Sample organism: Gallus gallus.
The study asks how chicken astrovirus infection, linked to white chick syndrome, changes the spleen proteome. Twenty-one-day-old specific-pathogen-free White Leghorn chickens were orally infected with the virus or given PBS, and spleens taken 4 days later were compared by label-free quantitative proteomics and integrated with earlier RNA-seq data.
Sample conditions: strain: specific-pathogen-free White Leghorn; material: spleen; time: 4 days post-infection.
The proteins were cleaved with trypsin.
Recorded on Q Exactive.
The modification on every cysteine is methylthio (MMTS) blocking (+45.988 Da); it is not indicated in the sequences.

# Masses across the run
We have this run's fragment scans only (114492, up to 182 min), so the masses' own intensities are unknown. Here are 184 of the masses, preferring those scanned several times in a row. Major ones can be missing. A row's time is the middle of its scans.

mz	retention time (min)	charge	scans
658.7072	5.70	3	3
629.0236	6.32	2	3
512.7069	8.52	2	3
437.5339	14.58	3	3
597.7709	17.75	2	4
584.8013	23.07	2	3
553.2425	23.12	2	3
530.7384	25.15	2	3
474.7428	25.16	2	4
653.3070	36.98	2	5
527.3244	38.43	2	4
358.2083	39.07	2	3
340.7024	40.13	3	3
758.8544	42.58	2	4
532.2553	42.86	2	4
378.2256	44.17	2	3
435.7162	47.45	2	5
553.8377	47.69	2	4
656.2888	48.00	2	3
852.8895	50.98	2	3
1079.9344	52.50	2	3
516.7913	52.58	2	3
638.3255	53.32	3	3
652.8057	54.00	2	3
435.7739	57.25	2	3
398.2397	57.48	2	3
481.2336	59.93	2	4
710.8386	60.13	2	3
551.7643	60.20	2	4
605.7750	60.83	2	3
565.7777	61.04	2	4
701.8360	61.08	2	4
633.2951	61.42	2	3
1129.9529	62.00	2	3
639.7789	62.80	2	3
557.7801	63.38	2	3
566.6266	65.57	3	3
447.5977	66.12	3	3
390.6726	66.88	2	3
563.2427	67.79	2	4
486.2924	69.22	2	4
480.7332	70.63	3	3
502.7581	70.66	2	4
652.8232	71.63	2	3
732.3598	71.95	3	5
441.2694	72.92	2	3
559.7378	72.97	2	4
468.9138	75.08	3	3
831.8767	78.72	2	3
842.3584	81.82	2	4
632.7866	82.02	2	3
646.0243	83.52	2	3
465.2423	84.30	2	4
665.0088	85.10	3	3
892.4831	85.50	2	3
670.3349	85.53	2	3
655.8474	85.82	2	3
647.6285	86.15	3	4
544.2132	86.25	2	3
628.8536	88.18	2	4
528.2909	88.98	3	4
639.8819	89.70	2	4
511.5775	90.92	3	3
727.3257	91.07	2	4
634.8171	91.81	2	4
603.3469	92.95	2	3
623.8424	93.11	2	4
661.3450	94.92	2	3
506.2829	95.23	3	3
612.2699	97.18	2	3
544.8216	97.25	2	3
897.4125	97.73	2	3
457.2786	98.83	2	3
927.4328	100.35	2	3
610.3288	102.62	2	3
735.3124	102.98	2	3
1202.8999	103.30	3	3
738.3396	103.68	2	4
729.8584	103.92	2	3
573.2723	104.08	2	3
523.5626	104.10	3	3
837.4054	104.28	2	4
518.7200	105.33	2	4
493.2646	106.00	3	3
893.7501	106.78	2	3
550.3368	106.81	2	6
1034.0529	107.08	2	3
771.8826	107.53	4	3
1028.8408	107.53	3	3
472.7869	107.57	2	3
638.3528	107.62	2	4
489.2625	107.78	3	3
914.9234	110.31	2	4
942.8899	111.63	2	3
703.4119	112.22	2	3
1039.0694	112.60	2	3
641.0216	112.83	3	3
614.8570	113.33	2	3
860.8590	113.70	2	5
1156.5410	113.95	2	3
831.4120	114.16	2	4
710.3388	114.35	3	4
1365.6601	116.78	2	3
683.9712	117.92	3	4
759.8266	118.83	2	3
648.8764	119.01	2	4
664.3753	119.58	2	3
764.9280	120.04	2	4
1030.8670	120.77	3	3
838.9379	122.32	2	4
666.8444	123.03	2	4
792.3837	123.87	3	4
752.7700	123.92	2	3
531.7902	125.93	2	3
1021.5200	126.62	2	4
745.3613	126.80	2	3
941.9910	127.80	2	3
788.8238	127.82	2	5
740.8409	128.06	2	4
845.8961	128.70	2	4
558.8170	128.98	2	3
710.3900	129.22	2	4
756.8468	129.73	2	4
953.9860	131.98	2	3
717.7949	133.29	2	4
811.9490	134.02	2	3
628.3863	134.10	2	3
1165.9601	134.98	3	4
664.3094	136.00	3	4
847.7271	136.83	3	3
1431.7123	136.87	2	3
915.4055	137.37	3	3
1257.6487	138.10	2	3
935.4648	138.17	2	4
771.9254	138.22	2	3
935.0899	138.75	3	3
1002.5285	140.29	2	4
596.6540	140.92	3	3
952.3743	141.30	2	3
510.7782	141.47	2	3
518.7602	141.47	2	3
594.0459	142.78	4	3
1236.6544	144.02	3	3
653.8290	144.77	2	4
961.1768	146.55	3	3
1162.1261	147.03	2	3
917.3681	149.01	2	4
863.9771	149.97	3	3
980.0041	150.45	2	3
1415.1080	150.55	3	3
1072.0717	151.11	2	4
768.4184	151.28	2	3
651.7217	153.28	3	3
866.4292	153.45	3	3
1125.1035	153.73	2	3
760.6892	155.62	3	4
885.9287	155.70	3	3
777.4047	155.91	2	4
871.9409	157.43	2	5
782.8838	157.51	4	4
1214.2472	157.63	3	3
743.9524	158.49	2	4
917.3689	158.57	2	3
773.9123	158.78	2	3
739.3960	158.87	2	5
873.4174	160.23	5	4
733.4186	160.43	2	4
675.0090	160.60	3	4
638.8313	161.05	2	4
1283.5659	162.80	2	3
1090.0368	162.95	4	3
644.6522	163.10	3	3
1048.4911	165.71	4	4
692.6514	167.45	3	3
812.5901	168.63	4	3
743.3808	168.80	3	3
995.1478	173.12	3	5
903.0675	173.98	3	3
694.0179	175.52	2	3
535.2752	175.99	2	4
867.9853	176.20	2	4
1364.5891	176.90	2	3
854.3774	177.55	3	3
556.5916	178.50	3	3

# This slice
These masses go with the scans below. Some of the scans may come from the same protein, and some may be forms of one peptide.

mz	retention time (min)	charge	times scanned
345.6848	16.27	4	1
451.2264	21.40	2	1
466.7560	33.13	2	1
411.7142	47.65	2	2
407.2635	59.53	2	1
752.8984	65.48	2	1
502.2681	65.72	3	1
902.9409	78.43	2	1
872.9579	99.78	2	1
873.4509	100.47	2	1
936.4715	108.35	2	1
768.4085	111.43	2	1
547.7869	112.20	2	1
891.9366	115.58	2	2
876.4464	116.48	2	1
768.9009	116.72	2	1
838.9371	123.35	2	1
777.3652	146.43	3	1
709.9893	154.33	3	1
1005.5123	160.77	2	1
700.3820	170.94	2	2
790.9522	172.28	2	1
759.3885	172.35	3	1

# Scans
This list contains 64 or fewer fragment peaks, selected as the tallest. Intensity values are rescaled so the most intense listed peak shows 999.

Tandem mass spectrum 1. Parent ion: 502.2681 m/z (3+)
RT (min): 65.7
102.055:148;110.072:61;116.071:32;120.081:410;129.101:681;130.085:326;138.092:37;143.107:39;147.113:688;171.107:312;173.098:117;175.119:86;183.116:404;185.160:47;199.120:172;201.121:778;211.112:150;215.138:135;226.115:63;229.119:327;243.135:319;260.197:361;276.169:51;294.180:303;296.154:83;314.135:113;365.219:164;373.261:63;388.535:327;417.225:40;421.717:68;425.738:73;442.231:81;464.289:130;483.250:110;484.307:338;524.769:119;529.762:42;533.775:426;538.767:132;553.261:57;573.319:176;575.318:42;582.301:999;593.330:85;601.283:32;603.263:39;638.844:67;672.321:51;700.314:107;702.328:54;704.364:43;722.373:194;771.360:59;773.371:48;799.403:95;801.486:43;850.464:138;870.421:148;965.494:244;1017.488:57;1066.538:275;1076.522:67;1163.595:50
Proposed peptides:
1. EVIPTDKEEVAFK: confident
Peaks accounted for:
102.055:148 [a1];110.072:61 [?];116.071:32 [?];120.081:410 [Imm-F];129.101:681 [y1-H2O];130.085:326 [y1-NH3];138.092:37 [?];143.107:39 [?];147.113:688 [y1];171.107:312 [?];173.098:117 [?];175.119:86 [?];183.116:404 [y3(2+)];185.160:47 [?];199.120:172 [?];201.121:778 [a2];211.112:150 [?];215.138:135 [?];226.115:63 [?];229.119:327 [b2];243.135:319 [?];260.197:361 [?];276.169:51 [y2-H2O];294.180:303 [y2];296.154:83 [?];314.135:113 [int. PTD];365.219:164 [y3];373.261:63 [?];388.535:327 [y10(3+)];417.225:40 [y7-NH3(2+)];421.717:68 [?];425.738:73 [y7(2+)];442.231:81 [int. PTDK];464.289:130 [y4];483.250:110 [y8(2+)];484.307:338 [?];524.769:119 [y9-H2O(2+)];529.762:42 [?];533.775:426 [y9(2+)];538.767:132 [?];553.261:57 [?];573.319:176 [?];575.318:42 [y5-H2O];582.301:999 [y10(2+)];593.330:85 [y5];601.283:32 [?];603.263:39 [?];638.844:67 [y11(2+)];672.321:51 [?];700.314:107 [int. PTDKEE];702.328:54 [?];704.364:43 [y6-H2O];722.373:194 [y6];771.360:59 [?];773.371:48 [?];799.403:95 [?];801.486:43 [?];850.464:138 [y7];870.421:148 [?];965.494:244 [y8];1017.488:57 [?];1066.538:275 [y9];1076.522:67 [?];1163.595:50 [y10]

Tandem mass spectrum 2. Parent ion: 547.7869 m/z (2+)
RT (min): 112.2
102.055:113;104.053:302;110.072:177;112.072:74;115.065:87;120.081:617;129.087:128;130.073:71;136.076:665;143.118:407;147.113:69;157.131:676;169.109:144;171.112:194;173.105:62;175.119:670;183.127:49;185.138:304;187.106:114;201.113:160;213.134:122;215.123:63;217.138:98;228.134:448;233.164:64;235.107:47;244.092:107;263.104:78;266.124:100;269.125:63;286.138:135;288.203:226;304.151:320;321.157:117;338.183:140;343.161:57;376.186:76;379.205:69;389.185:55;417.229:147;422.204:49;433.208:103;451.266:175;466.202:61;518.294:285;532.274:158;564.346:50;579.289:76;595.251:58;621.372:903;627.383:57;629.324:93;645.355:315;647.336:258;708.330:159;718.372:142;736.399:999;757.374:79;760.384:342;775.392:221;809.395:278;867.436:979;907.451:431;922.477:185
Proposed peptides:
1. GGIMDGLLYR: confident
Peaks accounted for:
102.055:113 [?];104.053:302 [Imm-M];110.072:177 [?];112.072:74 [?];115.065:87 [?];120.081:617 [?];129.087:128 [?];130.073:71 [?];136.076:665 [Imm-Y];143.118:407 [?];147.113:69 [?];157.131:676 [?];169.109:144 [?];171.112:194 [?];173.105:62 [?];175.119:670 [y1];183.127:49 [?];185.138:304 [?];187.106:114 [?];201.113:160 [?];213.134:122 [?];215.123:63 [?];217.138:98 [?];228.134:448 [b3];233.164:64 [?];235.107:47 [?];244.092:107 [?];263.104:78 [?];266.124:100 [?];269.125:63 [?];286.138:135 [int. DGL];288.203:226 [?];304.151:320 [?];321.157:117 [y2-NH3];338.183:140 [y2];343.161:57 [?];376.186:76 [?];379.205:69 [?];389.185:55 [?];417.229:147 [?];422.204:49 [?];433.208:103 [?];451.266:175 [y3];466.202:61 [?];518.294:285 [?];532.274:158 [?];564.346:50 [y4];579.289:76 [?];595.251:58 [?];621.372:903 [y5];627.383:57 [?];629.324:93 [?];645.355:315 [?];647.336:258 [?];708.330:159 [?];718.372:142 [?];736.399:999 [y6];757.374:79 [?];760.384:342 [?];775.392:221 [?];809.395:278 [?];867.436:979 [y7];907.451:431 [?];922.477:185 [?]

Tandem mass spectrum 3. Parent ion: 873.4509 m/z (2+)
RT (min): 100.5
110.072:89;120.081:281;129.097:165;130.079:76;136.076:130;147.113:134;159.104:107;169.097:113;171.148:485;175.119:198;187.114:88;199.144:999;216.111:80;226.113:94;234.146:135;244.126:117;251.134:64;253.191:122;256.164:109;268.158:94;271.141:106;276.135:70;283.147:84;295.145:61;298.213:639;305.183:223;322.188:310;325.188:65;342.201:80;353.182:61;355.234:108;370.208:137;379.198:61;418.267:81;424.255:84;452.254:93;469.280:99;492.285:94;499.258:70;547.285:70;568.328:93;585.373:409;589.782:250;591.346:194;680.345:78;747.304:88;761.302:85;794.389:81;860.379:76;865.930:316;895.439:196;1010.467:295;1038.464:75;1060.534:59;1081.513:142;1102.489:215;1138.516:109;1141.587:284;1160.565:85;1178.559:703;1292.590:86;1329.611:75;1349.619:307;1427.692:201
Proposed peptides:
1. VVVVGNPAN[+0.9840]TNCLIASK: confident
Peaks accounted for:
110.072:89 [?];120.081:281 [?];129.097:165 [?];130.079:76 [?];136.076:130 [?];147.113:134 [y1];159.104:107 [?];169.097:113 [int. PA];171.148:485 [a2];175.119:198 [?];187.114:88 [?];199.144:999 [b2];216.111:80 [?];226.113:94 [?];234.146:135 [y2];244.126:117 [?];251.134:64 [?];253.191:122 [?];256.164:109 [int. VVG];268.158:94 [?];271.141:106 [int. VGN];276.135:70 [?];283.147:84 [?];295.145:61 [?];298.213:639 [b3];305.183:223 [y3];322.188:310 [?];325.188:65 [?];342.201:80 [?];353.182:61 [?];355.234:108 [int. VVVG];370.208:137 [int. VVGN];379.198:61 [?];418.267:81 [y4];424.255:84 [?];452.254:93 [?];469.280:99 [?];492.285:94 [?];499.258:70 [?];547.285:70 [?];568.328:93 [?];585.373:409 [?];589.782:250 [y11(2+)];591.346:194 [?];680.345:78 [y6];747.304:88 [?];761.302:85 [?];794.389:81 [y7];860.379:76 [?];865.930:316 [?];895.439:196 [y8];1010.467:295 [y9];1038.464:75 [?];1060.534:59 [?];1081.513:142 [y10];1102.489:215 [?];1138.516:109 [?];1141.587:284 [?];1160.565:85 [?];1178.559:703 [y11];1292.590:86 [y12];1329.611:75 [?];1349.619:307 [y13];1427.692:201 [?]

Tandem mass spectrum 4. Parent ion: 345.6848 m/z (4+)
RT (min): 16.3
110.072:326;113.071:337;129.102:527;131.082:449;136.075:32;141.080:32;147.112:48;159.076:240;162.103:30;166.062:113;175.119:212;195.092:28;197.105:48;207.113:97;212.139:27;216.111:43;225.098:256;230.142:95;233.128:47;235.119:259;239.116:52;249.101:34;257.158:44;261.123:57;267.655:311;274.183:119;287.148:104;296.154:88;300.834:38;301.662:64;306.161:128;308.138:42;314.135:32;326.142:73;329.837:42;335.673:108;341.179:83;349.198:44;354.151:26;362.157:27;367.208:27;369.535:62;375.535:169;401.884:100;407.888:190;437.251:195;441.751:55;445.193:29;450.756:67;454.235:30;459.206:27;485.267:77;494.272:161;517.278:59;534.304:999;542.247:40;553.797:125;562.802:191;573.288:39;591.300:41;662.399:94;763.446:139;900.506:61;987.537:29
Proposed peptides:
1. GTPHSHTKPYVR: confident
Peaks accounted for:
110.072:326 [Imm-H];113.071:337 [?];129.102:527 [?];131.082:449 [a2];136.075:32 [Imm-Y];141.080:32 [?];147.112:48 [?];159.076:240 [b2];162.103:30 [?];166.062:113 [?];175.119:212 [y1];195.092:28 [?];197.105:48 [int. HS-CO];207.113:97 [?];212.139:27 [?];216.111:43 [?];225.098:256 [int. HS];230.142:95 [?];233.128:47 [int. PY-CO];235.119:259 [int. PH];239.116:52 [int. HT];249.101:34 [?];257.158:44 [y2-NH3];261.123:57 [int. PY];267.655:311 [y4(2+)];274.183:119 [?];287.148:104 [?];296.154:88 [?];300.834:38 [?];301.662:64 [?];306.161:128 [?];308.138:42 [?];314.135:32 [?];326.142:73 [?];329.837:42 [?];335.673:108 [?];341.179:83 [p-H2O(4+)];349.198:44 [int. HTK-H2O];354.151:26 [?];362.157:27 [int. HSH];367.208:27 [int. HTK];369.535:62 [?];375.535:169 [y9(3+)];401.884:100 [?];407.888:190 [y10(3+)];437.251:195 [y3];441.751:55 [y7-H2O(2+)];445.193:29 [?];450.756:67 [y7(2+)];454.235:30 [?];459.206:27 [?];485.267:77 [y8-H2O(2+)];494.272:161 [y8(2+)];517.278:59 [y4-NH3];534.304:999 [y4];542.247:40 [?];553.797:125 [y9-H2O(2+)];562.802:191 [y9(2+)];573.288:39 [?];591.300:41 [?];662.399:94 [y5];763.446:139 [y6];900.506:61 [y7];987.537:29 [y8]

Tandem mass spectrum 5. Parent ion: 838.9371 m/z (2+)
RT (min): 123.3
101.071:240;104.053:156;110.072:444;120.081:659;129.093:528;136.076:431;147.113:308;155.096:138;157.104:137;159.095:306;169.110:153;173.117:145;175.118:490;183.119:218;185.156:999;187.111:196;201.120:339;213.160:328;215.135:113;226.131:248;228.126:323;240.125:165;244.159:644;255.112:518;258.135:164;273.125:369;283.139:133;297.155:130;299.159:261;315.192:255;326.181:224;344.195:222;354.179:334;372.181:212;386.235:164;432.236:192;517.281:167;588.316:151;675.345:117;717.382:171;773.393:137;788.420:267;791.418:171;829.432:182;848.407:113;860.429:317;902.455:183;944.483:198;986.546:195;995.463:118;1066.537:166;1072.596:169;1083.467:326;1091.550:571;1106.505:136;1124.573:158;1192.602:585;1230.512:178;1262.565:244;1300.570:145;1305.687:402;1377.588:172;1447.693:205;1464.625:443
Proposed peptides:
1. AGGSVLTFDQLAMAAPK: confident
Peaks accounted for:
101.071:240 [a2];104.053:156 [Imm-M];110.072:444 [?];120.081:659 [Imm-F];129.093:528 [?];136.076:431 [?];147.113:308 [y1];155.096:138 [?];157.104:137 [?];159.095:306 [?];169.110:153 [?];173.117:145 [?];175.118:490 [?];183.119:218 [?];185.156:999 [?];187.111:196 [?];201.120:339 [?];213.160:328 [?];215.135:113 [?];226.131:248 [?];228.126:323 [?];240.125:165 [?];244.159:644 [?];255.112:518 [b4-H2O];258.135:164 [?];273.125:369 [?];283.139:133 [?];297.155:130 [?];299.159:261 [?];315.192:255 [?];326.181:224 [?];344.195:222 [?];354.179:334 [b5-H2O];372.181:212 [b5];386.235:164 [y4];432.236:192 [?];517.281:167 [y5];588.316:151 [y6];675.345:117 [?];717.382:171 [?];773.393:137 [?];788.420:267 [?];791.418:171 [?];829.432:182 [?];848.407:113 [b9];860.429:317 [?];902.455:183 [?];944.483:198 [y9];986.546:195 [?];995.463:118 [?];1066.537:166 [?];1072.596:169 [?];1083.467:326 [?];1091.550:571 [y10];1106.505:136 [?];1124.573:158 [?];1192.602:585 [y11];1230.512:178 [?];1262.565:244 [?];1300.570:145 [?];1305.687:402 [y12];1377.588:172 [?];1447.693:205 [?];1464.625:443 [?]

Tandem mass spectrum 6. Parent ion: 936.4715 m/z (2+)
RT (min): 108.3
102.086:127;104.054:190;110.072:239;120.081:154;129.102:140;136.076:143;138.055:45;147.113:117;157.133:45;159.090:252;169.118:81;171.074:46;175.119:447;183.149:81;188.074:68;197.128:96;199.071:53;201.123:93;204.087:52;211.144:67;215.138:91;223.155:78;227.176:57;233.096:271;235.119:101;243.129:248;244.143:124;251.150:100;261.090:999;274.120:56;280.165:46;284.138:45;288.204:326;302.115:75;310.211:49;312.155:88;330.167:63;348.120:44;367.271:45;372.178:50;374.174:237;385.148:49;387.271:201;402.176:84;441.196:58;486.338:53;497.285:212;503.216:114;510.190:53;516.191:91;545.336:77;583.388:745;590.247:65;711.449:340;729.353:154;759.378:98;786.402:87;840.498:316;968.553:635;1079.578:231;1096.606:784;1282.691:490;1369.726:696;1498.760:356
Proposed peptides:
1. MEIESWQQEQPVVLR: confident
Peaks accounted for:
102.086:127 [?];104.054:190 [Imm-M];110.072:239 [?];120.081:154 [?];129.102:140 [?];136.076:143 [?];138.055:45 [?];147.113:117 [?];157.133:45 [?];159.090:252 [Imm-W];169.118:81 [?];171.074:46 [?];175.119:447 [y1];183.149:81 [?];188.074:68 [?];197.128:96 [int. PV];199.071:53 [?];201.123:93 [?];204.087:52 [?];211.144:67 [?];215.138:91 [?];223.155:78 [?];227.176:57 [?];233.096:271 [a2];235.119:101 [?];243.129:248 [?];244.143:124 [?];251.150:100 [?];261.090:999 [b2];274.120:56 [int. SW];280.165:46 [?];284.138:45 [?];288.204:326 [y2];302.115:75 [?];310.211:49 [?];312.155:88 [int. IES-H2O];330.167:63 [int. IES];348.120:44 [?];367.271:45 [?];372.178:50 [int. EIE];374.174:237 [b3];385.148:49 [?];387.271:201 [y3];402.176:84 [int. SWQ];441.196:58 [?];486.338:53 [y4];497.285:212 [?];503.216:114 [b4];510.190:53 [?];516.191:91 [?];545.336:77 [?];583.388:745 [y5];590.247:65 [b5];711.449:340 [y6];729.353:154 [?];759.378:98 [?];786.402:87 [?];840.498:316 [y7];968.553:635 [y8];1079.578:231 [y9-NH3];1096.606:784 [y9];1282.691:490 [y10];1369.726:696 [y11];1498.760:356 [y12]

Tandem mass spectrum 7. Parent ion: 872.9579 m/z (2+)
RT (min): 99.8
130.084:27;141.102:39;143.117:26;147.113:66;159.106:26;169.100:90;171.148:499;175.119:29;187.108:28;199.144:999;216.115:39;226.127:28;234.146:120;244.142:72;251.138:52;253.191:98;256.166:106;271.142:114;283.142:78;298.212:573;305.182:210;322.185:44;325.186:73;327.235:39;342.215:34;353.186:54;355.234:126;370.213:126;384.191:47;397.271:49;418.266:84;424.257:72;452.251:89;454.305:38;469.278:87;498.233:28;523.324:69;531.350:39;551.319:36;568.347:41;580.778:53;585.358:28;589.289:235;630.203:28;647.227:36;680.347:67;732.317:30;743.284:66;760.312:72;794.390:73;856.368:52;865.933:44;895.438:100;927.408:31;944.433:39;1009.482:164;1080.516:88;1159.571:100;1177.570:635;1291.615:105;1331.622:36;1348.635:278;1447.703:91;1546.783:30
Against scan 3, this peptide measures about 0.99 Da lighter. Recurring here: that scan's b3, y1, y2, y3, y4, y6, y7 and y8. Moved by the same mass, divided by the ion's charge: that scan's y9 to 1009.482, y10 to 1080.516, y11 to 1177.570, y11(2+) to 589.289, y12 to 1291.615.
Proposed peptides:
1. VVVVGNPANTNCLIASK: confident
Peaks accounted for:
130.084:27 [y1-NH3];141.102:39 [?];143.117:26 [?];147.113:66 [y1];159.106:26 [?];169.100:90 [?];171.148:499 [a2];175.119:29 [?];187.108:28 [?];199.144:999 [b2];216.115:39 [?];226.127:28 [?];234.146:120 [y2];244.142:72 [?];251.138:52 [?];253.191:98 [?];256.166:106 [int. VVG];271.142:114 [int. VGN];283.142:78 [int. NPA];298.212:573 [b3];305.182:210 [y3];322.185:44 [?];325.186:73 [?];327.235:39 [?];342.215:34 [?];353.186:54 [?];355.234:126 [int. VVVG];370.213:126 [?];384.191:47 [?];397.271:49 [?];418.266:84 [y4];424.257:72 [?];452.251:89 [?];454.305:38 [b5];469.278:87 [?];498.233:28 [int. PANTN];523.324:69 [?];531.350:39 [y5];551.319:36 [b6-NH3];568.347:41 [b6];580.778:53 [y11-NH3(2+)];585.358:28 [?];589.289:235 [y11(2+)];630.203:28 [?];647.227:36 [int. PANTNC];680.347:67 [y6];732.317:30 [?];743.284:66 [?];760.312:72 [?];794.390:73 [y7];856.368:52 [?];865.933:44 [?];895.438:100 [y8];927.408:31 [?];944.433:39 [?];1009.482:164 [y9];1080.516:88 [y10];1159.571:100 [?];1177.570:635 [y11];1291.615:105 [y12];1331.622:36 [?];1348.635:278 [y13];1447.703:91 [y14];1546.783:30 [y15]

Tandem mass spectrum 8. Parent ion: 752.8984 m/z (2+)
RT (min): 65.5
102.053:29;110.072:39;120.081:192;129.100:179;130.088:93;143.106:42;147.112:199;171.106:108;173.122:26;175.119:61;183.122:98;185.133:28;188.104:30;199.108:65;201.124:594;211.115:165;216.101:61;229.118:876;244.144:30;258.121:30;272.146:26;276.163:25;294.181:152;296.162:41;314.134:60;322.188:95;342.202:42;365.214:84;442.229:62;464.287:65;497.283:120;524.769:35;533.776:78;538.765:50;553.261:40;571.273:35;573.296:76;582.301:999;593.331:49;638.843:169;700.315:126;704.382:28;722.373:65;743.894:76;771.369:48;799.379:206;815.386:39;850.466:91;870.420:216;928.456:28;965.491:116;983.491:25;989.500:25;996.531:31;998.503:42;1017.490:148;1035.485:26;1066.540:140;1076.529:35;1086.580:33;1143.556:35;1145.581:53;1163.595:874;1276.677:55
Same neutral mass as scan 1, in a different charge state and at about the same time. Shared peaks include that scan's y6, y7, y8, y9, y9(2+), y10, y10(2+) and y11(2+).
Proposed peptides:
1. EVIPTDKEEVAFK: confident
Peaks accounted for:
102.053:29 [?];110.072:39 [?];120.081:192 [Imm-F];129.100:179 [?];130.088:93 [y1-NH3];143.106:42 [?];147.112:199 [y1];171.106:108 [?];173.122:26 [?];175.119:61 [?];183.122:98 [?];185.133:28 [?];188.104:30 [?];199.108:65 [int. PT];201.124:594 [a2];211.115:165 [?];216.101:61 [?];229.118:876 [b2];244.144:30 [?];258.121:30 [?];272.146:26 [?];276.163:25 [?];294.181:152 [y2];296.162:41 [?];314.134:60 [int. PTD];322.188:95 [?];342.202:42 [b3];365.214:84 [?];442.229:62 [int. PTDK];464.287:65 [y4];497.283:120 [?];524.769:35 [y9-H2O(2+)];533.776:78 [y9(2+)];538.765:50 [?];553.261:40 [?];571.273:35 [int. PTDKE];573.296:76 [y10-H2O(2+)];582.301:999 [y10(2+)];593.331:49 [y5];638.843:169 [y11(2+)];700.315:126 [int. PTDKEE];704.382:28 [?];722.373:65 [y6];743.894:76 [p-H2O(2+)];771.369:48 [?];799.379:206 [?];815.386:39 [?];850.466:91 [y7];870.420:216 [?];928.456:28 [?];965.491:116 [y8];983.491:25 [?];989.500:25 [?];996.531:31 [?];998.503:42 [?];1017.490:148 [?];1035.485:26 [?];1066.540:140 [y9];1076.529:35 [?];1086.580:33 [?];1143.556:35 [?];1145.581:53 [y10-H2O];1163.595:874 [y10];1276.677:55 [y11]

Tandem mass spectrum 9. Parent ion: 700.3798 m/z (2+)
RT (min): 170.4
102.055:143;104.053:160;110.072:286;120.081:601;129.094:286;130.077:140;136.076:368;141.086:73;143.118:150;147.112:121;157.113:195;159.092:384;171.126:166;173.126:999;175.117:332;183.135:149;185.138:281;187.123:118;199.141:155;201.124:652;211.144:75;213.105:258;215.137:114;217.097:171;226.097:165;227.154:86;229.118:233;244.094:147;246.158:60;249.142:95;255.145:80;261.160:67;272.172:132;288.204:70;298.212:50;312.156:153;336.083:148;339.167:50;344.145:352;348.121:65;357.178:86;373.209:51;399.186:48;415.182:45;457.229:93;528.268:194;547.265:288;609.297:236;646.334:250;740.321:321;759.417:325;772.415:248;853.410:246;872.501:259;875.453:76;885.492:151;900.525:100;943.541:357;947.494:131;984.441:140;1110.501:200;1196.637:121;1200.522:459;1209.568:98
Proposed peptides:
1. DLDIAILVGSMPR: fairly confident
Peaks accounted for:
102.055:143 [?];104.053:160 [Imm-M];110.072:286 [?];120.081:601 [?];129.094:286 [?];130.077:140 [?];136.076:368 [?];141.086:73 [?];143.118:150 [?];147.112:121 [?];157.113:195 [?];159.092:384 [?];171.126:166 [?];173.126:999 [?];175.117:332 [y1];183.135:149 [?];185.138:281 [?];187.123:118 [?];199.141:155 [?];201.124:652 [a2];211.144:75 [?];213.105:258 [?];215.137:114 [?];217.097:171 [?];226.097:165 [?];227.154:86 [?];229.118:233 [b2];244.094:147 [?];246.158:60 [?];249.142:95 [?];255.145:80 [y2-NH3];261.160:67 [?];272.172:132 [y2];288.204:70 [?];298.212:50 [int. IAI];312.156:153 [?];336.083:148 [?];339.167:50 [?];344.145:352 [b3];348.121:65 [?];357.178:86 [?];373.209:51 [?];399.186:48 [?];415.182:45 [?];457.229:93 [b4];528.268:194 [b5];547.265:288 [y5];609.297:236 [?];646.334:250 [y6];740.321:321 [?];759.417:325 [y7];772.415:248 [?];853.410:246 [?];872.501:259 [y8];875.453:76 [?];885.492:151 [?];900.525:100 [?];943.541:357 [y9];947.494:131 [?];984.441:140 [?];1110.501:200 [?];1196.637:121 [?];1200.522:459 [?];1209.568:98 [?]

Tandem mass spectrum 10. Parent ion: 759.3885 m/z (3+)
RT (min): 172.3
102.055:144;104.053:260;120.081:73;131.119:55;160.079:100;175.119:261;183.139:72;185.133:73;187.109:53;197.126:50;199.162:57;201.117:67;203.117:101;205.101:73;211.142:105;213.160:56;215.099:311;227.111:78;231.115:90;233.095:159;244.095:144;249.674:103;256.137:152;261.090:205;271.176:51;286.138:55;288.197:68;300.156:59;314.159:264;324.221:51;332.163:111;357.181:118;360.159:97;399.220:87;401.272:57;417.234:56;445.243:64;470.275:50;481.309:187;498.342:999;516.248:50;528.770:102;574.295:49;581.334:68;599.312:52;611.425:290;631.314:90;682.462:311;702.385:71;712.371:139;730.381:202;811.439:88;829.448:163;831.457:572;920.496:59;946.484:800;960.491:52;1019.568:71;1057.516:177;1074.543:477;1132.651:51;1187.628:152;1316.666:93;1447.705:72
Proposed peptides:
1. MTVLEGVVMELQDCALPLLR: confident
Peaks accounted for:
102.055:144 [Imm-E];104.053:260 [Imm-M];120.081:73 [?];131.119:55 [?];160.079:100 [?];175.119:261 [y1];183.139:72 [?];185.133:73 [?];187.109:53 [?];197.126:50 [?];199.162:57 [?];201.117:67 [?];203.117:101 [?];205.101:73 [a2];211.142:105 [?];213.160:56 [int. VL];215.099:311 [?];227.111:78 [?];231.115:90 [int. VM];233.095:159 [b2];244.095:144 [?];249.674:103 [y4(2+)];256.137:152 [?];261.090:205 [int. ME];271.176:51 [y2-NH3];286.138:55 [int. EGV];288.197:68 [?];300.156:59 [int. LEG];314.159:264 [?];324.221:51 [?];332.163:111 [b3];357.181:118 [?];360.159:97 [int. VME];399.220:87 [?];401.272:57 [?];417.234:56 [?];445.243:64 [?];470.275:50 [?];481.309:187 [y4-NH3];498.342:999 [y4];516.248:50 [?];528.770:102 [y9-H2O(2+)];574.295:49 [b5];581.334:68 [?];599.312:52 [?];611.425:290 [y5];631.314:90 [b6];682.462:311 [y6];702.385:71 [a7];712.371:139 [b7-H2O];730.381:202 [b7];811.439:88 [b8-H2O];829.448:163 [b8];831.457:572 [y7];920.496:59 [?];946.484:800 [y8];960.491:52 [b9];1019.568:71 [?];1057.516:177 [y9-NH3];1074.543:477 [y9];1132.651:51 [?];1187.628:152 [y10];1316.666:93 [y11];1447.705:72 [y12]

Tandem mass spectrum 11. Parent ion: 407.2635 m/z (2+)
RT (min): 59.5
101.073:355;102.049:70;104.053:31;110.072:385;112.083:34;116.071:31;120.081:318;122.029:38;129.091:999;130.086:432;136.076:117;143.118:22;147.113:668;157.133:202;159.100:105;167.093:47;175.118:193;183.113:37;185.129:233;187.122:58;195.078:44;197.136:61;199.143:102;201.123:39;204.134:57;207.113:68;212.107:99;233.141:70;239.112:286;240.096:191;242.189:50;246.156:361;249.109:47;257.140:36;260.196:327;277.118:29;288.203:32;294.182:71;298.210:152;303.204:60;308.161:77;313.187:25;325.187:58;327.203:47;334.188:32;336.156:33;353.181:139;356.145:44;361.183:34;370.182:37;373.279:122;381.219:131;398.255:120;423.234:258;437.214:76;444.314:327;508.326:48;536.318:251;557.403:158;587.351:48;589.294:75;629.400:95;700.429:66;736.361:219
Proposed peptides:
1. QQIALLK: fairly confident
2. IALNVVGK: doubtful
Fragments explained for the leading candidate:
101.073:355 [?];102.049:70 [?];104.053:31 [?];110.072:385 [?];112.083:34 [?];116.071:31 [?];120.081:318 [?];122.029:38 [?];129.091:999 [?];130.086:432 [y1-NH3];136.076:117 [?];143.118:22 [?];147.113:668 [y1];157.133:202 [?];159.100:105 [?];167.093:47 [?];175.118:193 [?];183.113:37 [?];185.129:233 [?];187.122:58 [?];195.078:44 [?];197.136:61 [?];199.143:102 [?];201.123:39 [?];204.134:57 [?];207.113:68 [?];212.107:99 [?];233.141:70 [?];239.112:286 [b2-H2O];240.096:191 [b2-NH3];242.189:50 [?];246.156:361 [?];249.109:47 [?];257.140:36 [?];260.196:327 [y2];277.118:29 [?];288.203:32 [?];294.182:71 [?];298.210:152 [int. IAL];303.204:60 [?];308.161:77 [?];313.187:25 [int. QIA];325.187:58 [?];327.203:47 [?];334.188:32 [?];336.156:33 [?];353.181:139 [b3-NH3];356.145:44 [?];361.183:34 [?];370.182:37 [?];373.279:122 [y3];381.219:131 [?];398.255:120 [p-H2O(2+)];423.234:258 [b4-H2O];437.214:76 [?];444.314:327 [y4];508.326:48 [?];536.318:251 [b5-H2O];557.403:158 [y5];587.351:48 [?];589.294:75 [?];629.400:95 [?];700.429:66 [?];736.361:219 [?]

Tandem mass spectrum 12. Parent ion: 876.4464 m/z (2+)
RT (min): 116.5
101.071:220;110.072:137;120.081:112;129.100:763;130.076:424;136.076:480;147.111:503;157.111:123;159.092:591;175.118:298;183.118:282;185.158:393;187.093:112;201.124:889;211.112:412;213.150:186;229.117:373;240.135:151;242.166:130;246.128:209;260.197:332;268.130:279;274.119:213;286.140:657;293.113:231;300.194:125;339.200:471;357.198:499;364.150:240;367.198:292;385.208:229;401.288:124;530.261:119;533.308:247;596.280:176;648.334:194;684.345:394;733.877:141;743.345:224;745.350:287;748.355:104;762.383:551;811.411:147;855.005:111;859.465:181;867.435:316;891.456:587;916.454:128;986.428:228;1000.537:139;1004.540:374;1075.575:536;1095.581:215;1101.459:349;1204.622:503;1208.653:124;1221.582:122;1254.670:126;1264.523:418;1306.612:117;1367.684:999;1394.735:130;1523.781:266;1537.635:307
Proposed peptides:
1. EVGVYEAIKDDSWLK: confident
Peaks accounted for:
101.071:220 [?];110.072:137 [?];120.081:112 [?];129.100:763 [y1-H2O];130.076:424 [?];136.076:480 [Imm-Y];147.111:503 [y1];157.111:123 [?];159.092:591 [Imm-W];175.118:298 [?];183.118:282 [?];185.158:393 [?];187.093:112 [?];201.124:889 [a2];211.112:412 [?];213.150:186 [?];229.117:373 [b2];240.135:151 [?];242.166:130 [?];246.128:209 [?];260.197:332 [y2];268.130:279 [b3-H2O];274.119:213 [int. SW];286.140:657 [b3];293.113:231 [int. YE];300.194:125 [?];339.200:471 [?];357.198:499 [?];364.150:240 [int. YEA];367.198:292 [b4-H2O];385.208:229 [b4];401.288:124 [?];530.261:119 [b5-H2O];533.308:247 [y4];596.280:176 [?];648.334:194 [y5];684.345:394 [y11(2+)];733.877:141 [y12(2+)];743.345:224 [?];745.350:287 [y6-H2O];748.355:104 [b7];762.383:551 [y13(2+)];811.411:147 [?];855.005:111 [?];859.465:181 [?];867.435:316 [p-H2O(2+)];891.456:587 [y7];916.454:128 [?];986.428:228 [?];1000.537:139 [?];1004.540:374 [y8];1075.575:536 [y9];1095.581:215 [?];1101.459:349 [?];1204.622:503 [y10];1208.653:124 [?];1221.582:122 [?];1254.670:126 [?];1264.523:418 [?];1306.612:117 [b12];1367.684:999 [y11];1394.735:130 [?];1523.781:266 [y13];1537.635:307 [?]

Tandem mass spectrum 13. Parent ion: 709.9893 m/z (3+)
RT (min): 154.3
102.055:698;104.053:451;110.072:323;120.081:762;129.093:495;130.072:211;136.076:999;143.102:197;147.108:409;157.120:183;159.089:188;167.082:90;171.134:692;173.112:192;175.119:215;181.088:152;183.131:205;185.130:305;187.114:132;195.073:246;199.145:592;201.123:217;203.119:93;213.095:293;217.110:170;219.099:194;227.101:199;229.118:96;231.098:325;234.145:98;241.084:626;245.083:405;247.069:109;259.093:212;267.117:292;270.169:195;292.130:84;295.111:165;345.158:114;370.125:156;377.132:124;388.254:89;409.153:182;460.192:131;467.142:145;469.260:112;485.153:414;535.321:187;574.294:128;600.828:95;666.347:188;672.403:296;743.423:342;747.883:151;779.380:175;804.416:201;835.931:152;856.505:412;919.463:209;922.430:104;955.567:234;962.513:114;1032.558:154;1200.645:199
Proposed peptides:
1. EEEDMYMNMVLAHFLQK: confident
Peaks accounted for:
102.055:698 [a1];104.053:451 [Imm-M];110.072:323 [Imm-H];120.081:762 [Imm-F];129.093:495 [?];130.072:211 [?];136.076:999 [Imm-Y];143.102:197 [?];147.108:409 [?];157.120:183 [?];159.089:188 [?];167.082:90 [?];171.134:692 [?];173.112:192 [?];175.119:215 [?];181.088:152 [?];183.131:205 [?];185.130:305 [?];187.114:132 [?];195.073:246 [?];199.145:592 [?];201.123:217 [?];203.119:93 [?];213.095:293 [?];217.110:170 [?];219.099:194 [?];227.101:199 [?];229.118:96 [?];231.098:325 [a2];234.145:98 [?];241.084:626 [b2-H2O];245.083:405 [?];247.069:109 [?];259.093:212 [b2];267.117:292 [int. MY-CO];270.169:195 [?];292.130:84 [?];295.111:165 [int. MY];345.158:114 [int. NMV];370.125:156 [b3-H2O];377.132:124 [int. MNM];388.254:89 [y3];409.153:182 [int. YMN];460.192:131 [?];467.142:145 [?];469.260:112 [?];485.153:414 [b4-H2O];535.321:187 [y4];574.294:128 [?];600.828:95 [y10(2+)];666.347:188 [y11(2+)];672.403:296 [?];743.423:342 [y6];747.883:151 [y12(2+)];779.380:175 [?];804.416:201 [?];835.931:152 [?];856.505:412 [y7];919.463:209 [?];922.430:104 [?];955.567:234 [y8];962.513:114 [?];1032.558:154 [?];1200.645:199 [y10]

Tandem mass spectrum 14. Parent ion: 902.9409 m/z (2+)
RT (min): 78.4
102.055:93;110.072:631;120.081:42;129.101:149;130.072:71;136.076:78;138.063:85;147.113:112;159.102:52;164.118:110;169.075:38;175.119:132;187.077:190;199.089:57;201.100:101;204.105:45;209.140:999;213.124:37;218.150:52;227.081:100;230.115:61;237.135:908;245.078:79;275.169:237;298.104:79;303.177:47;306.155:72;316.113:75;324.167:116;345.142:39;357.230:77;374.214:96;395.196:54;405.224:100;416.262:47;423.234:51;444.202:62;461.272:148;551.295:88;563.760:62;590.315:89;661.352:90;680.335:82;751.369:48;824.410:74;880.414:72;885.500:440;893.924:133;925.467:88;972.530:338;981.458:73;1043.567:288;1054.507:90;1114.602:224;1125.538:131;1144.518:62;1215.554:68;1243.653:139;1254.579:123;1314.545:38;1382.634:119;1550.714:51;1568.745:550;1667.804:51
Proposed peptides:
1. HVSVQEAETYAESVGAK: confident
Peaks accounted for:
102.055:93 [Imm-E];110.072:631 [Imm-H];120.081:42 [?];129.101:149 [y1-H2O];130.072:71 [?];136.076:78 [Imm-Y];138.063:85 [?];147.113:112 [y1];159.102:52 [?];164.118:110 [?];169.075:38 [?];175.119:132 [?];187.077:190 [?];199.089:57 [?];201.100:101 [?];204.105:45 [?];209.140:999 [a2];213.124:37 [?];218.150:52 [y2];227.081:100 [?];230.115:61 [?];237.135:908 [b2];245.078:79 [?];275.169:237 [y3];298.104:79 [?];303.177:47 [?];306.155:72 [b3-H2O];316.113:75 [?];324.167:116 [b3];345.142:39 [?];357.230:77 [?];374.214:96 [?];395.196:54 [?];405.224:100 [b4-H2O];416.262:47 [?];423.234:51 [b4];444.202:62 [?];461.272:148 [y5];551.295:88 [b5];563.760:62 [b10-H2O(2+)];590.315:89 [y6];661.352:90 [y7];680.335:82 [b6];751.369:48 [b7];824.410:74 [y8];880.414:72 [b8];885.500:440 [?];893.924:133 [p-H2O(2+)];925.467:88 [y9];972.530:338 [?];981.458:73 [b9];1043.567:288 [?];1054.507:90 [y10];1114.602:224 [?];1125.538:131 [y11];1144.518:62 [b10];1215.554:68 [b11];1243.653:139 [?];1254.579:123 [y12];1314.545:38 [?];1382.634:119 [y13];1550.714:51 [y15-H2O];1568.745:550 [y15];1667.804:51 [y16]

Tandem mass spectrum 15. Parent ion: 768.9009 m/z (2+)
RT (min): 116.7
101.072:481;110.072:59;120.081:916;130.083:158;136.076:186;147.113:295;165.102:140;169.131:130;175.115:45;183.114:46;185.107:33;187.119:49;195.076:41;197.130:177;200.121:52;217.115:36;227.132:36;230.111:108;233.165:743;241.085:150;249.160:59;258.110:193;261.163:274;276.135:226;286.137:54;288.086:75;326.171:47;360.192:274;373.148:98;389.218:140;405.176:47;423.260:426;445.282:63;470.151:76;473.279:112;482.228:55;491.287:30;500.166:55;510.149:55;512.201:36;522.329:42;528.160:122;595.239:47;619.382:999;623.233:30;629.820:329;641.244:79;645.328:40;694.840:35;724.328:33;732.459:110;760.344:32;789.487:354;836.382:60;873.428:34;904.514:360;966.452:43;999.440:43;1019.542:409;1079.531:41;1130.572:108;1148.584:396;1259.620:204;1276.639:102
Proposed peptides:
1. LFQEDN[+0.9840]GLPVYLK: confident
Peaks accounted for:
101.072:481 [Imm-Q];110.072:59 [?];120.081:916 [Imm-F];130.083:158 [?];136.076:186 [Imm-Y];147.113:295 [y1];165.102:140 [?];169.131:130 [?];175.115:45 [?];183.114:46 [?];185.107:33 [?];187.119:49 [?];195.076:41 [?];197.130:177 [int. PV];200.121:52 [?];217.115:36 [?];227.132:36 [?];230.111:108 [?];233.165:743 [a2];241.085:150 [?];249.160:59 [?];258.110:193 [int. QE];261.163:274 [b2];276.135:226 [int. FQ];286.137:54 [?];288.086:75 [?];326.171:47 [?];360.192:274 [int. PVY];373.148:98 [?];389.218:140 [b3];405.176:47 [int. FQE];423.260:426 [y3];445.282:63 [?];470.151:76 [?];473.279:112 [int. LPVY];482.228:55 [?];491.287:30 [?];500.166:55 [?];510.149:55 [?];512.201:36 [?];522.329:42 [y4];528.160:122 [?];595.239:47 [?];619.382:999 [y5];623.233:30 [?];629.820:329 [y11-H2O(2+)];641.244:79 [?];645.328:40 [?];694.840:35 [?];724.328:33 [?];732.459:110 [y6];760.344:32 [?];789.487:354 [y7];836.382:60 [?];873.428:34 [?];904.514:360 [y8];966.452:43 [?];999.440:43 [?];1019.542:409 [y9];1079.531:41 [?];1130.572:108 [y10-H2O];1148.584:396 [y10];1259.620:204 [y11-NH3];1276.639:102 [y11]

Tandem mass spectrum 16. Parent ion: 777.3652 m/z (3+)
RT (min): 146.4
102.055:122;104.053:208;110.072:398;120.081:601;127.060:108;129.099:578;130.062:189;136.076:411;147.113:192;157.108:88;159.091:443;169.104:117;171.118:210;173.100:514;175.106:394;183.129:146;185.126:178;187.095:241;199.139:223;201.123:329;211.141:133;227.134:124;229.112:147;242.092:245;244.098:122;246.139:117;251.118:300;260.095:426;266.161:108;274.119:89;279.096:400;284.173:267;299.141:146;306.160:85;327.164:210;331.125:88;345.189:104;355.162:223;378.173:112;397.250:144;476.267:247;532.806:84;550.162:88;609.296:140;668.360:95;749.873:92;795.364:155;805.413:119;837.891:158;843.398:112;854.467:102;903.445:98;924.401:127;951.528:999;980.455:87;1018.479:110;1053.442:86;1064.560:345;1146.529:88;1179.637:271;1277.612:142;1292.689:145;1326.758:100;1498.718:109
Proposed peptides:
1. GDSLASWDGCLDLPEQSIIHK: fairly confident
Peaks accounted for:
102.055:122 [Imm-E];104.053:208 [?];110.072:398 [Imm-H];120.081:601 [?];127.060:108 [?];129.099:578 [?];130.062:189 [?];136.076:411 [?];147.113:192 [y1];157.108:88 [?];159.091:443 [Imm-W];169.104:117 [?];171.118:210 [?];173.100:514 [?];175.106:394 [?];183.129:146 [?];185.126:178 [?];187.095:241 [?];199.139:223 [?];201.123:329 [?];211.141:133 [?];227.134:124 [?];229.112:147 [?];242.092:245 [?];244.098:122 [?];246.139:117 [?];251.118:300 [?];260.095:426 [?];266.161:108 [y2-H2O];274.119:89 [?];279.096:400 [?];284.173:267 [y2];299.141:146 [?];306.160:85 [?];327.164:210 [?];331.125:88 [?];345.189:104 [?];355.162:223 [b4-H2O];378.173:112 [?];397.250:144 [y3];476.267:247 [y8(2+)];532.806:84 [y9(2+)];550.162:88 [?];609.296:140 [?];668.360:95 [int. PEQSII];749.873:92 [y13(2+)];795.364:155 [?];805.413:119 [?];837.891:158 [?];843.398:112 [?];854.467:102 [y7];903.445:98 [?];924.401:127 [?];951.528:999 [y8];980.455:87 [?];1018.479:110 [?];1053.442:86 [?];1064.560:345 [?];1146.529:88 [?];1179.637:271 [y10];1277.612:142 [?];1292.689:145 [?];1326.758:100 [?];1498.718:109 [y13]

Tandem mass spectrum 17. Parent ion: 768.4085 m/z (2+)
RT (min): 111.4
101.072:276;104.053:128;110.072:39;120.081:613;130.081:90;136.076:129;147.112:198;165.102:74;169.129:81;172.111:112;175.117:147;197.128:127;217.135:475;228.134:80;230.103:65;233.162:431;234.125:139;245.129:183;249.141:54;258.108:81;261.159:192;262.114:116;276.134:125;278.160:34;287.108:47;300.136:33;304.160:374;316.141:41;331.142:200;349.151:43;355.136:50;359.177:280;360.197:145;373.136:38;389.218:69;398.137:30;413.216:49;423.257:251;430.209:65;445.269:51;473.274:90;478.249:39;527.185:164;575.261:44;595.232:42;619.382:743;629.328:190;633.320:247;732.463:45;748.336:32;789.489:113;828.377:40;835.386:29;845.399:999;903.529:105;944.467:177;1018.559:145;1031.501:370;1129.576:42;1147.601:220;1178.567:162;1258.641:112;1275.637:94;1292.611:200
Relative to scan 15, this peptide measures about 0.98 Da lighter. Recurring here: that scan's b2, b3, y1, y3, y5, y6 and y7. Shifted by that mass: that scan's y8 to 903.529, y9 to 1018.559, y10 to 1147.601.
Proposed peptides:
1. LFQEDNGLPVYLK: confident
Peaks accounted for:
101.072:276 [Imm-Q];104.053:128 [?];110.072:39 [?];120.081:613 [Imm-F];130.081:90 [?];136.076:129 [Imm-Y];147.112:198 [y1];165.102:74 [?];169.129:81 [?];172.111:112 [?];175.117:147 [?];197.128:127 [?];217.135:475 [?];228.134:80 [?];230.103:65 [?];233.162:431 [a2];234.125:139 [?];245.129:183 [?];249.141:54 [?];258.108:81 [?];261.159:192 [b2];262.114:116 [?];276.134:125 [?];278.160:34 [?];287.108:47 [?];300.136:33 [?];304.160:374 [?];316.141:41 [?];331.142:200 [?];349.151:43 [?];355.136:50 [?];359.177:280 [?];360.197:145 [?];373.136:38 [int. QED];389.218:69 [b3];398.137:30 [?];413.216:49 [?];423.257:251 [y3];430.209:65 [?];445.269:51 [?];473.274:90 [int. LPVY];478.249:39 [?];527.185:164 [?];575.261:44 [?];595.232:42 [?];619.382:743 [y5];629.328:190 [y11-H2O(2+)];633.320:247 [?];732.463:45 [y6];748.336:32 [?];789.489:113 [y7];828.377:40 [?];835.386:29 [?];845.399:999 [?];903.529:105 [y8];944.467:177 [?];1018.559:145 [y9];1031.501:370 [?];1129.576:42 [y10-H2O];1147.601:220 [y10];1178.567:162 [?];1258.641:112 [y11-NH3];1275.637:94 [?];1292.611:200 [?]
Likely co-fragmented peptide: MINFSVPDTIDER, charge 2, m/z 768.87; its peaks: y1 175.117, b2 245.129, y2 304.160, b3 359.177, y5 633.320, y7 845.399, y8 944.467, y9 1031.501, y10 1178.567, y11 1292.611

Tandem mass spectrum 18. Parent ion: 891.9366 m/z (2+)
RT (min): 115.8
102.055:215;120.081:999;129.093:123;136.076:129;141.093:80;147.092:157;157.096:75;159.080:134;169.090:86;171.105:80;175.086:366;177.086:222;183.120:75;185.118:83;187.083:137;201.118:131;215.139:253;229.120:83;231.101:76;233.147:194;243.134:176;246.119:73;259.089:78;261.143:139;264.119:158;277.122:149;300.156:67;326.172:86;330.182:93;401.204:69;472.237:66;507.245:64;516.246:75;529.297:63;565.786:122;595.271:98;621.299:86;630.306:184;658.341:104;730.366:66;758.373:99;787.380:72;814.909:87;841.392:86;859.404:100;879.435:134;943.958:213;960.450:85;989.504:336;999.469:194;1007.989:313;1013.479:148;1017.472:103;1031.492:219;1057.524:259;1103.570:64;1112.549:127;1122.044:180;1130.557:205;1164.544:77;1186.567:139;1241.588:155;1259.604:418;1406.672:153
Proposed peptides:
1. ELTEEKETAVEFLSSA: confident
Peaks accounted for:
102.055:215 [a1];120.081:999 [Imm-F];129.093:123 [?];136.076:129 [?];141.093:80 [?];147.092:157 [?];157.096:75 [?];159.080:134 [?];169.090:86 [?];171.105:80 [?];175.086:366 [?];177.086:222 [y2];183.120:75 [?];185.118:83 [?];187.083:137 [?];201.118:131 [?];215.139:253 [a2];229.120:83 [int. VE];231.101:76 [?];233.147:194 [?];243.134:176 [b2];246.119:73 [?];259.089:78 [?];261.143:139 [?];264.119:158 [y3];277.122:149 [?];300.156:67 [int. AVE];326.172:86 [b3-H2O];330.182:93 [?];401.204:69 [int. ETAV];472.237:66 [?];507.245:64 [b9-H2O(2+)];516.246:75 [b9(2+)];529.297:63 [?];565.786:122 [b10(2+)];595.271:98 [?];621.299:86 [b11-H2O(2+)];630.306:184 [b11(2+)];658.341:104 [?];730.366:66 [b6];758.373:99 [?];787.380:72 [?];814.909:87 [?];841.392:86 [b7-H2O];859.404:100 [b7];879.435:134 [?];943.958:213 [?];960.450:85 [b8];989.504:336 [?];999.469:194 [?];1007.989:313 [?];1013.479:148 [b9-H2O];1017.472:103 [?];1031.492:219 [b9];1057.524:259 [?];1103.570:64 [?];1112.549:127 [b10-H2O];1122.044:180 [?];1130.557:205 [b10];1164.544:77 [?];1186.567:139 [?];1241.588:155 [b11-H2O];1259.604:418 [b11];1406.672:153 [b12]

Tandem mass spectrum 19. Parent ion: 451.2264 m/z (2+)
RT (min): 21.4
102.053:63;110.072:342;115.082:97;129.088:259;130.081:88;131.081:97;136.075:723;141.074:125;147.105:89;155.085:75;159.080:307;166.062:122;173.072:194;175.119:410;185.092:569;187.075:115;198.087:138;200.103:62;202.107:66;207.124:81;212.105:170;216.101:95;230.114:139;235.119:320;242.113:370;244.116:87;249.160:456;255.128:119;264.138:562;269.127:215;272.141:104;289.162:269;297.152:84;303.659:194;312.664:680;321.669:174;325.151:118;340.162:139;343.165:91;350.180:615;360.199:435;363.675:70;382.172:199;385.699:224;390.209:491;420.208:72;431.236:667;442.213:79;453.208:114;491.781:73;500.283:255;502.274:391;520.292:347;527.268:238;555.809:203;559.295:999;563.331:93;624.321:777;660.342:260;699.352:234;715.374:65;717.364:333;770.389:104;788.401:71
Proposed peptides:
1. [+42.0106]-AAGTGAAAGGR: confident
Peaks accounted for:
102.053:63 [?];110.072:342 [?];115.082:97 [?];129.088:259 [?];130.081:88 [?];131.081:97 [?];136.075:723 [?];141.074:125 [?];147.105:89 [?];155.085:75 [?];159.080:307 [?];166.062:122 [?];173.072:194 [?];175.119:410 [y1];185.092:569 [b2];187.075:115 [?];198.087:138 [?];200.103:62 [int. GAA];202.107:66 [?];207.124:81 [?];212.105:170 [?];216.101:95 [?];230.114:139 [int. AGT];235.119:320 [?];242.113:370 [b3];244.116:87 [?];249.160:456 [?];255.128:119 [?];264.138:562 [?];269.127:215 [?];272.141:104 [?];289.162:269 [y3];297.152:84 [?];303.659:194 [?];312.664:680 [?];321.669:174 [y8-H2O(2+)];325.151:118 [b4-H2O];340.162:139 [?];343.165:91 [?];350.180:615 [y9-H2O(2+)];360.199:435 [y4];363.675:70 [?];382.172:199 [b5-H2O];385.699:224 [y10-H2O(2+)];390.209:491 [?];420.208:72 [?];431.236:667 [y5];442.213:79 [?];453.208:114 [b6-H2O];491.781:73 [?];500.283:255 [?];502.274:391 [y6];520.292:347 [?];527.268:238 [?];555.809:203 [?];559.295:999 [y7];563.331:93 [?];624.321:777 [?];660.342:260 [y8];699.352:234 [y9-H2O];715.374:65 [?];717.364:333 [y9];770.389:104 [y10-H2O];788.401:71 [y10]

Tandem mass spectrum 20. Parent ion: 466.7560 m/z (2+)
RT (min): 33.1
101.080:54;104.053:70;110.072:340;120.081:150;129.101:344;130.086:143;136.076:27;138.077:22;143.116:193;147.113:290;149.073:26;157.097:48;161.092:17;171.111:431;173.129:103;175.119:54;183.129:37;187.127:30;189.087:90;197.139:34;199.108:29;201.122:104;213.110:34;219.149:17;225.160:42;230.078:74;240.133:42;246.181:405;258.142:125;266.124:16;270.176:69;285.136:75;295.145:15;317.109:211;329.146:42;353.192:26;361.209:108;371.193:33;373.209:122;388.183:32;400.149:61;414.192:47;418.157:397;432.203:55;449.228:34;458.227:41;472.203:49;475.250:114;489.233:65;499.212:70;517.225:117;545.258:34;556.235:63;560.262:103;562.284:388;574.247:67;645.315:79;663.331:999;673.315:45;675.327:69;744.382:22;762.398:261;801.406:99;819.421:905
Proposed peptides:
1. LGVTSNDVK: confident
Peaks accounted for:
101.080:54 [?];104.053:70 [?];110.072:340 [?];120.081:150 [?];129.101:344 [y1-H2O];130.086:143 [y1-NH3];136.076:27 [?];138.077:22 [?];143.116:193 [a2];147.113:290 [y1];149.073:26 [?];157.097:48 [int. GV];161.092:17 [int. TS-CO];171.111:431 [b2];173.129:103 [int. VT-CO];175.119:54 [?];183.129:37 [?];187.127:30 [?];189.087:90 [int. TS];197.139:34 [?];199.108:29 [?];201.122:104 [int. VT];213.110:34 [?];219.149:17 [?];225.160:42 [?];230.078:74 [int. ND];240.133:42 [?];246.181:405 [y2];258.142:125 [?];266.124:16 [?];270.176:69 [?];285.136:75 [?];295.145:15 [?];317.109:211 [int. SND];329.146:42 [int. NDV];353.192:26 [?];361.209:108 [y3];371.193:33 [?];373.209:122 [?];388.183:32 [?];400.149:61 [?];414.192:47 [?];418.157:397 [int. TSND];432.203:55 [?];449.228:34 [?];458.227:41 [y4-NH3];472.203:49 [?];475.250:114 [y4];489.233:65 [?];499.212:70 [?];517.225:117 [?];545.258:34 [y5-NH3];556.235:63 [?];560.262:103 [?];562.284:388 [y5];574.247:67 [?];645.315:79 [y6-H2O];663.331:999 [y6];673.315:45 [?];675.327:69 [?];744.382:22 [y7-H2O];762.398:261 [y7];801.406:99 [y8-H2O];819.421:905 [y8]

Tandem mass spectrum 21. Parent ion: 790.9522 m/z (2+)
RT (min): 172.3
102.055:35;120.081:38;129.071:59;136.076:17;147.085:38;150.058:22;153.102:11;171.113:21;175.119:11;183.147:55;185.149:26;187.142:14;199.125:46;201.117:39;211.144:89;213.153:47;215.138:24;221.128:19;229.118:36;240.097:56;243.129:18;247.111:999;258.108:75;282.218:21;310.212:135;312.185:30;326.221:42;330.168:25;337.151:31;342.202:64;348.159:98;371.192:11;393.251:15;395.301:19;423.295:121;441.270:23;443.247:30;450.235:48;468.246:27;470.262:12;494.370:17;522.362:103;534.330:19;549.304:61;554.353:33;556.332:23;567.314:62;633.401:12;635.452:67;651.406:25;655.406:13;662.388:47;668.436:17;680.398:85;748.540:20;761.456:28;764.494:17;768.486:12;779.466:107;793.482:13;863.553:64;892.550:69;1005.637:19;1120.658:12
Proposed peptides:
1. EQPLVLVLLDITPM: confident
Peaks accounted for:
102.055:35 [a1];120.081:38 [?];129.071:59 [?];136.076:17 [?];147.085:38 [?];150.058:22 [y1];153.102:11 [?];171.113:21 [?];175.119:11 [?];183.147:55 [?];185.149:26 [?];187.142:14 [int. IT-CO];199.125:46 [?];201.117:39 [?];211.144:89 [int. PL];213.153:47 [?];215.138:24 [int. IT];221.128:19 [?];229.118:36 [int. LD];240.097:56 [b2-H2O];243.129:18 [?];247.111:999 [y2];258.108:75 [b2];282.218:21 [?];310.212:135 [int. PLV];312.185:30 [?];326.221:42 [?];330.168:25 [int. DIT];337.151:31 [b3-H2O];342.202:64 [int. LLD];348.159:98 [y3];371.192:11 [?];393.251:15 [?];395.301:19 [?];423.295:121 [int. PLVL];441.270:23 [int. VLLD];443.247:30 [int. LDIT];450.235:48 [b4-H2O];468.246:27 [b4];470.262:12 [?];494.370:17 [?];522.362:103 [int. PLVLV];534.330:19 [?];549.304:61 [b5-H2O];554.353:33 [?];556.332:23 [?];567.314:62 [b5];633.401:12 [?];635.452:67 [int. PLVLVL];651.406:25 [?];655.406:13 [?];662.388:47 [b6-H2O];668.436:17 [?];680.398:85 [b6];748.540:20 [?];761.456:28 [b7-H2O];764.494:17 [?];768.486:12 [?];779.466:107 [b7];793.482:13 [?];863.553:64 [?];892.550:69 [b8];1005.637:19 [b9];1120.658:12 [b10]

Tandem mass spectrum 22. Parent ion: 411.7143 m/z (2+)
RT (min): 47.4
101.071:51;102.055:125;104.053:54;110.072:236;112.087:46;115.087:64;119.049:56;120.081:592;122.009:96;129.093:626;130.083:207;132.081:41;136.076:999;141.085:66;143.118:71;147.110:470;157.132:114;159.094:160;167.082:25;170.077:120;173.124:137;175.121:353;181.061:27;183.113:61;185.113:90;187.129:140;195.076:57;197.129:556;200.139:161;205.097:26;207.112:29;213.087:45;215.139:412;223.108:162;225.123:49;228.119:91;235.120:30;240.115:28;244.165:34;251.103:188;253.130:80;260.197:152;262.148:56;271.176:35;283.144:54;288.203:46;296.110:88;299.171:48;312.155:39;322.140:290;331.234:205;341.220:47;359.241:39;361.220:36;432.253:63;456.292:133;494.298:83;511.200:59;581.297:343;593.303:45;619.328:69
Proposed peptides:
1. TQLCALK: tentative
Peaks accounted for:
101.071:51 [Imm-Q];102.055:125 [?];104.053:54 [?];110.072:236 [?];112.087:46 [?];115.087:64 [?];119.049:56 [?];120.081:592 [?];122.009:96 [?];129.093:626 [?];130.083:207 [?];132.081:41 [?];136.076:999 [?];141.085:66 [?];143.118:71 [?];147.110:470 [y1];157.132:114 [?];159.094:160 [?];167.082:25 [?];170.077:120 [?];173.124:137 [?];175.121:353 [?];181.061:27 [?];183.113:61 [?];185.113:90 [?];187.129:140 [?];195.076:57 [?];197.129:556 [?];200.139:161 [?];205.097:26 [?];207.112:29 [?];213.087:45 [b2-NH3];215.139:412 [?];223.108:162 [?];225.123:49 [?];228.119:91 [?];235.120:30 [?];240.115:28 [?];244.165:34 [?];251.103:188 [?];253.130:80 [?];260.197:152 [y2];262.148:56 [?];271.176:35 [?];283.144:54 [?];288.203:46 [?];296.110:88 [?];299.171:48 [?];312.155:39 [?];322.140:290 [?];331.234:205 [y3];341.220:47 [?];359.241:39 [?];361.220:36 [?];432.253:63 [?];456.292:133 [?];494.298:83 [?];511.200:59 [?];581.297:343 [?];593.303:45 [y5];619.328:69 [?]

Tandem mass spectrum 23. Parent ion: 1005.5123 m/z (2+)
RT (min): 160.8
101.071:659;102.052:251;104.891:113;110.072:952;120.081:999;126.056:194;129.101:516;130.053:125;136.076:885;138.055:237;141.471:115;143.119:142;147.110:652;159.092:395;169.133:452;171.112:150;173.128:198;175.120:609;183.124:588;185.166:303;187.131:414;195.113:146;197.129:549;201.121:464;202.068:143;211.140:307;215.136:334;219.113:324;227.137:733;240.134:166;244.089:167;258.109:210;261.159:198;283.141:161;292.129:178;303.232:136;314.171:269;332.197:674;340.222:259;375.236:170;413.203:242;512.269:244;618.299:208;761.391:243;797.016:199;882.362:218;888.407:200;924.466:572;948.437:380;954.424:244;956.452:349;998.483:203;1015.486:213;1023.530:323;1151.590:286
Proposed peptides:
1. VPLSDEFAQVYSLADSIR: fairly confident
Peaks accounted for:
101.071:659 [Imm-Q];102.052:251 [?];104.891:113 [?];110.072:952 [?];120.081:999 [Imm-F];126.056:194 [?];129.101:516 [?];130.053:125 [?];136.076:885 [Imm-Y];138.055:237 [?];141.471:115 [?];143.119:142 [?];147.110:652 [?];159.092:395 [?];169.133:452 [a2];171.112:150 [?];173.128:198 [?];175.120:609 [y1];183.124:588 [?];185.166:303 [?];187.131:414 [?];195.113:146 [?];197.129:549 [b2];201.121:464 [?];202.068:143 [?];211.140:307 [?];215.136:334 [?];219.113:324 [?];227.137:733 [?];240.134:166 [?];244.089:167 [?];258.109:210 [?];261.159:198 [?];283.141:161 [?];292.129:178 [?];303.232:136 [?];314.171:269 [?];332.197:674 [?];340.222:259 [?];375.236:170 [y3];413.203:242 [int. PLSD];512.269:244 [b5];618.299:208 [?];761.391:243 [?];797.016:199 [?];882.362:218 [?];888.407:200 [?];924.466:572 [y8];948.437:380 [?];954.424:244 [?];956.452:349 [?];998.483:203 [?];1015.486:213 [?];1023.530:323 [y9];1151.590:286 [y10]

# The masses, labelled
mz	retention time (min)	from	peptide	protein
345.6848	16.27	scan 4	GTPHSHTKPYVR	Ribosomal protein L18 (Q6EE60)
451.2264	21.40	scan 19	[+42.0106]-AAGTGAAAGGR	RAB21
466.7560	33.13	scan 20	LGVTSNDVK	MDH1
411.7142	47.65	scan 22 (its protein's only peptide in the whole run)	TQLCALK (only a guess)	DEUP1, if the peptide is right (rests on one peptide)
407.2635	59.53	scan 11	QQIALLK	-
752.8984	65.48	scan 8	EVIPTDKEEVAFK	MDH1
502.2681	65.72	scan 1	EVIPTDKEEVAFK	MDH1
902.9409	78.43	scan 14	HVSVQEAETYAESVGAK	RAB21
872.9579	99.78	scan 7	VVVVGNPANTNCLIASK	MDH1
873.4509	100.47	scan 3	VVVVGNPAN[+0.9840]TNCLIASK	MDH1
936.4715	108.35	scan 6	MEIESWQQEQPVVLR	ZZEF1
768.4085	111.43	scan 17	LFQEDNGLPVYLK	COX7A2
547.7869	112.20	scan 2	GGIMDGLLYR	COX7A2
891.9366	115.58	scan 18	ELTEEKETAVEFLSSA	MDH1
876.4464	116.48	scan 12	EVGVYEAIKDDSWLK	MDH1
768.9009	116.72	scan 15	LFQEDN[+0.9840]GLPVYLK	COX7A2
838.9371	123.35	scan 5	AGGSVLTFDQLAMAAPK	Ribosomal protein L18 (Q6EE60)
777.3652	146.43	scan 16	GDSLASWDGCLDLPEQSIIHK	TBC1D23
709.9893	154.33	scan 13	EEEDMYMNMVLAHFLQK	TBC1D23
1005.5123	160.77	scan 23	VPLSDEFAQVYSLADSIR	ZZEF1
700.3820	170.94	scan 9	DLDIAILVGSMPR	MDH1
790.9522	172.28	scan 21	EQPLVLVLLDITPM	MDH1
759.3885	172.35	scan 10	MTVLEGVVMELQDCALPLLR	MDH1

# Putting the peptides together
- Scans 1, 3, 7, 8, 9, 10, 12, 18, 20 and 21: 8 peptides of Malate dehydrogenase, cytoplasmic (MDH1, Q5ZME2). These scans cover residues 33-92, 126-142, 171-179, 206-220 and 319-334 of its 334 residues.
- Scans 2, 15 and 17: 2 peptides of Cytochrome c oxidase subunit 7A2, mitochondrial (COX7A2, A0A8V0XIK8). These scans cover residues 38-60 of its 87 residues.
- Scans 4 and 5: 2 peptides of Ribosomal protein L18 (Q6EE60). These scans cover residues 103-119 and 144-155 of its 166 residues.
- Scans 6 and 23: 2 peptides of Zinc finger ZZ-type and EF-hand domain containing 1 (ZZEF1, A0A8V1AB20). These scans cover residues 1073-1087 and 1359-1376 of its 2974 residues.
- Scans 13 and 16: 2 peptides of TBC1 domain family member 23 (TBC1D23, Q5F415). These scans cover residues 58-78 and 399-415 of its 679 residues.
- Scans 14 and 19: 2 peptides of Ras-related protein Rab-21 (RAB21, A0A8V0YGN8). These scans cover residues 2-12 and 137-153 of its 220 residues.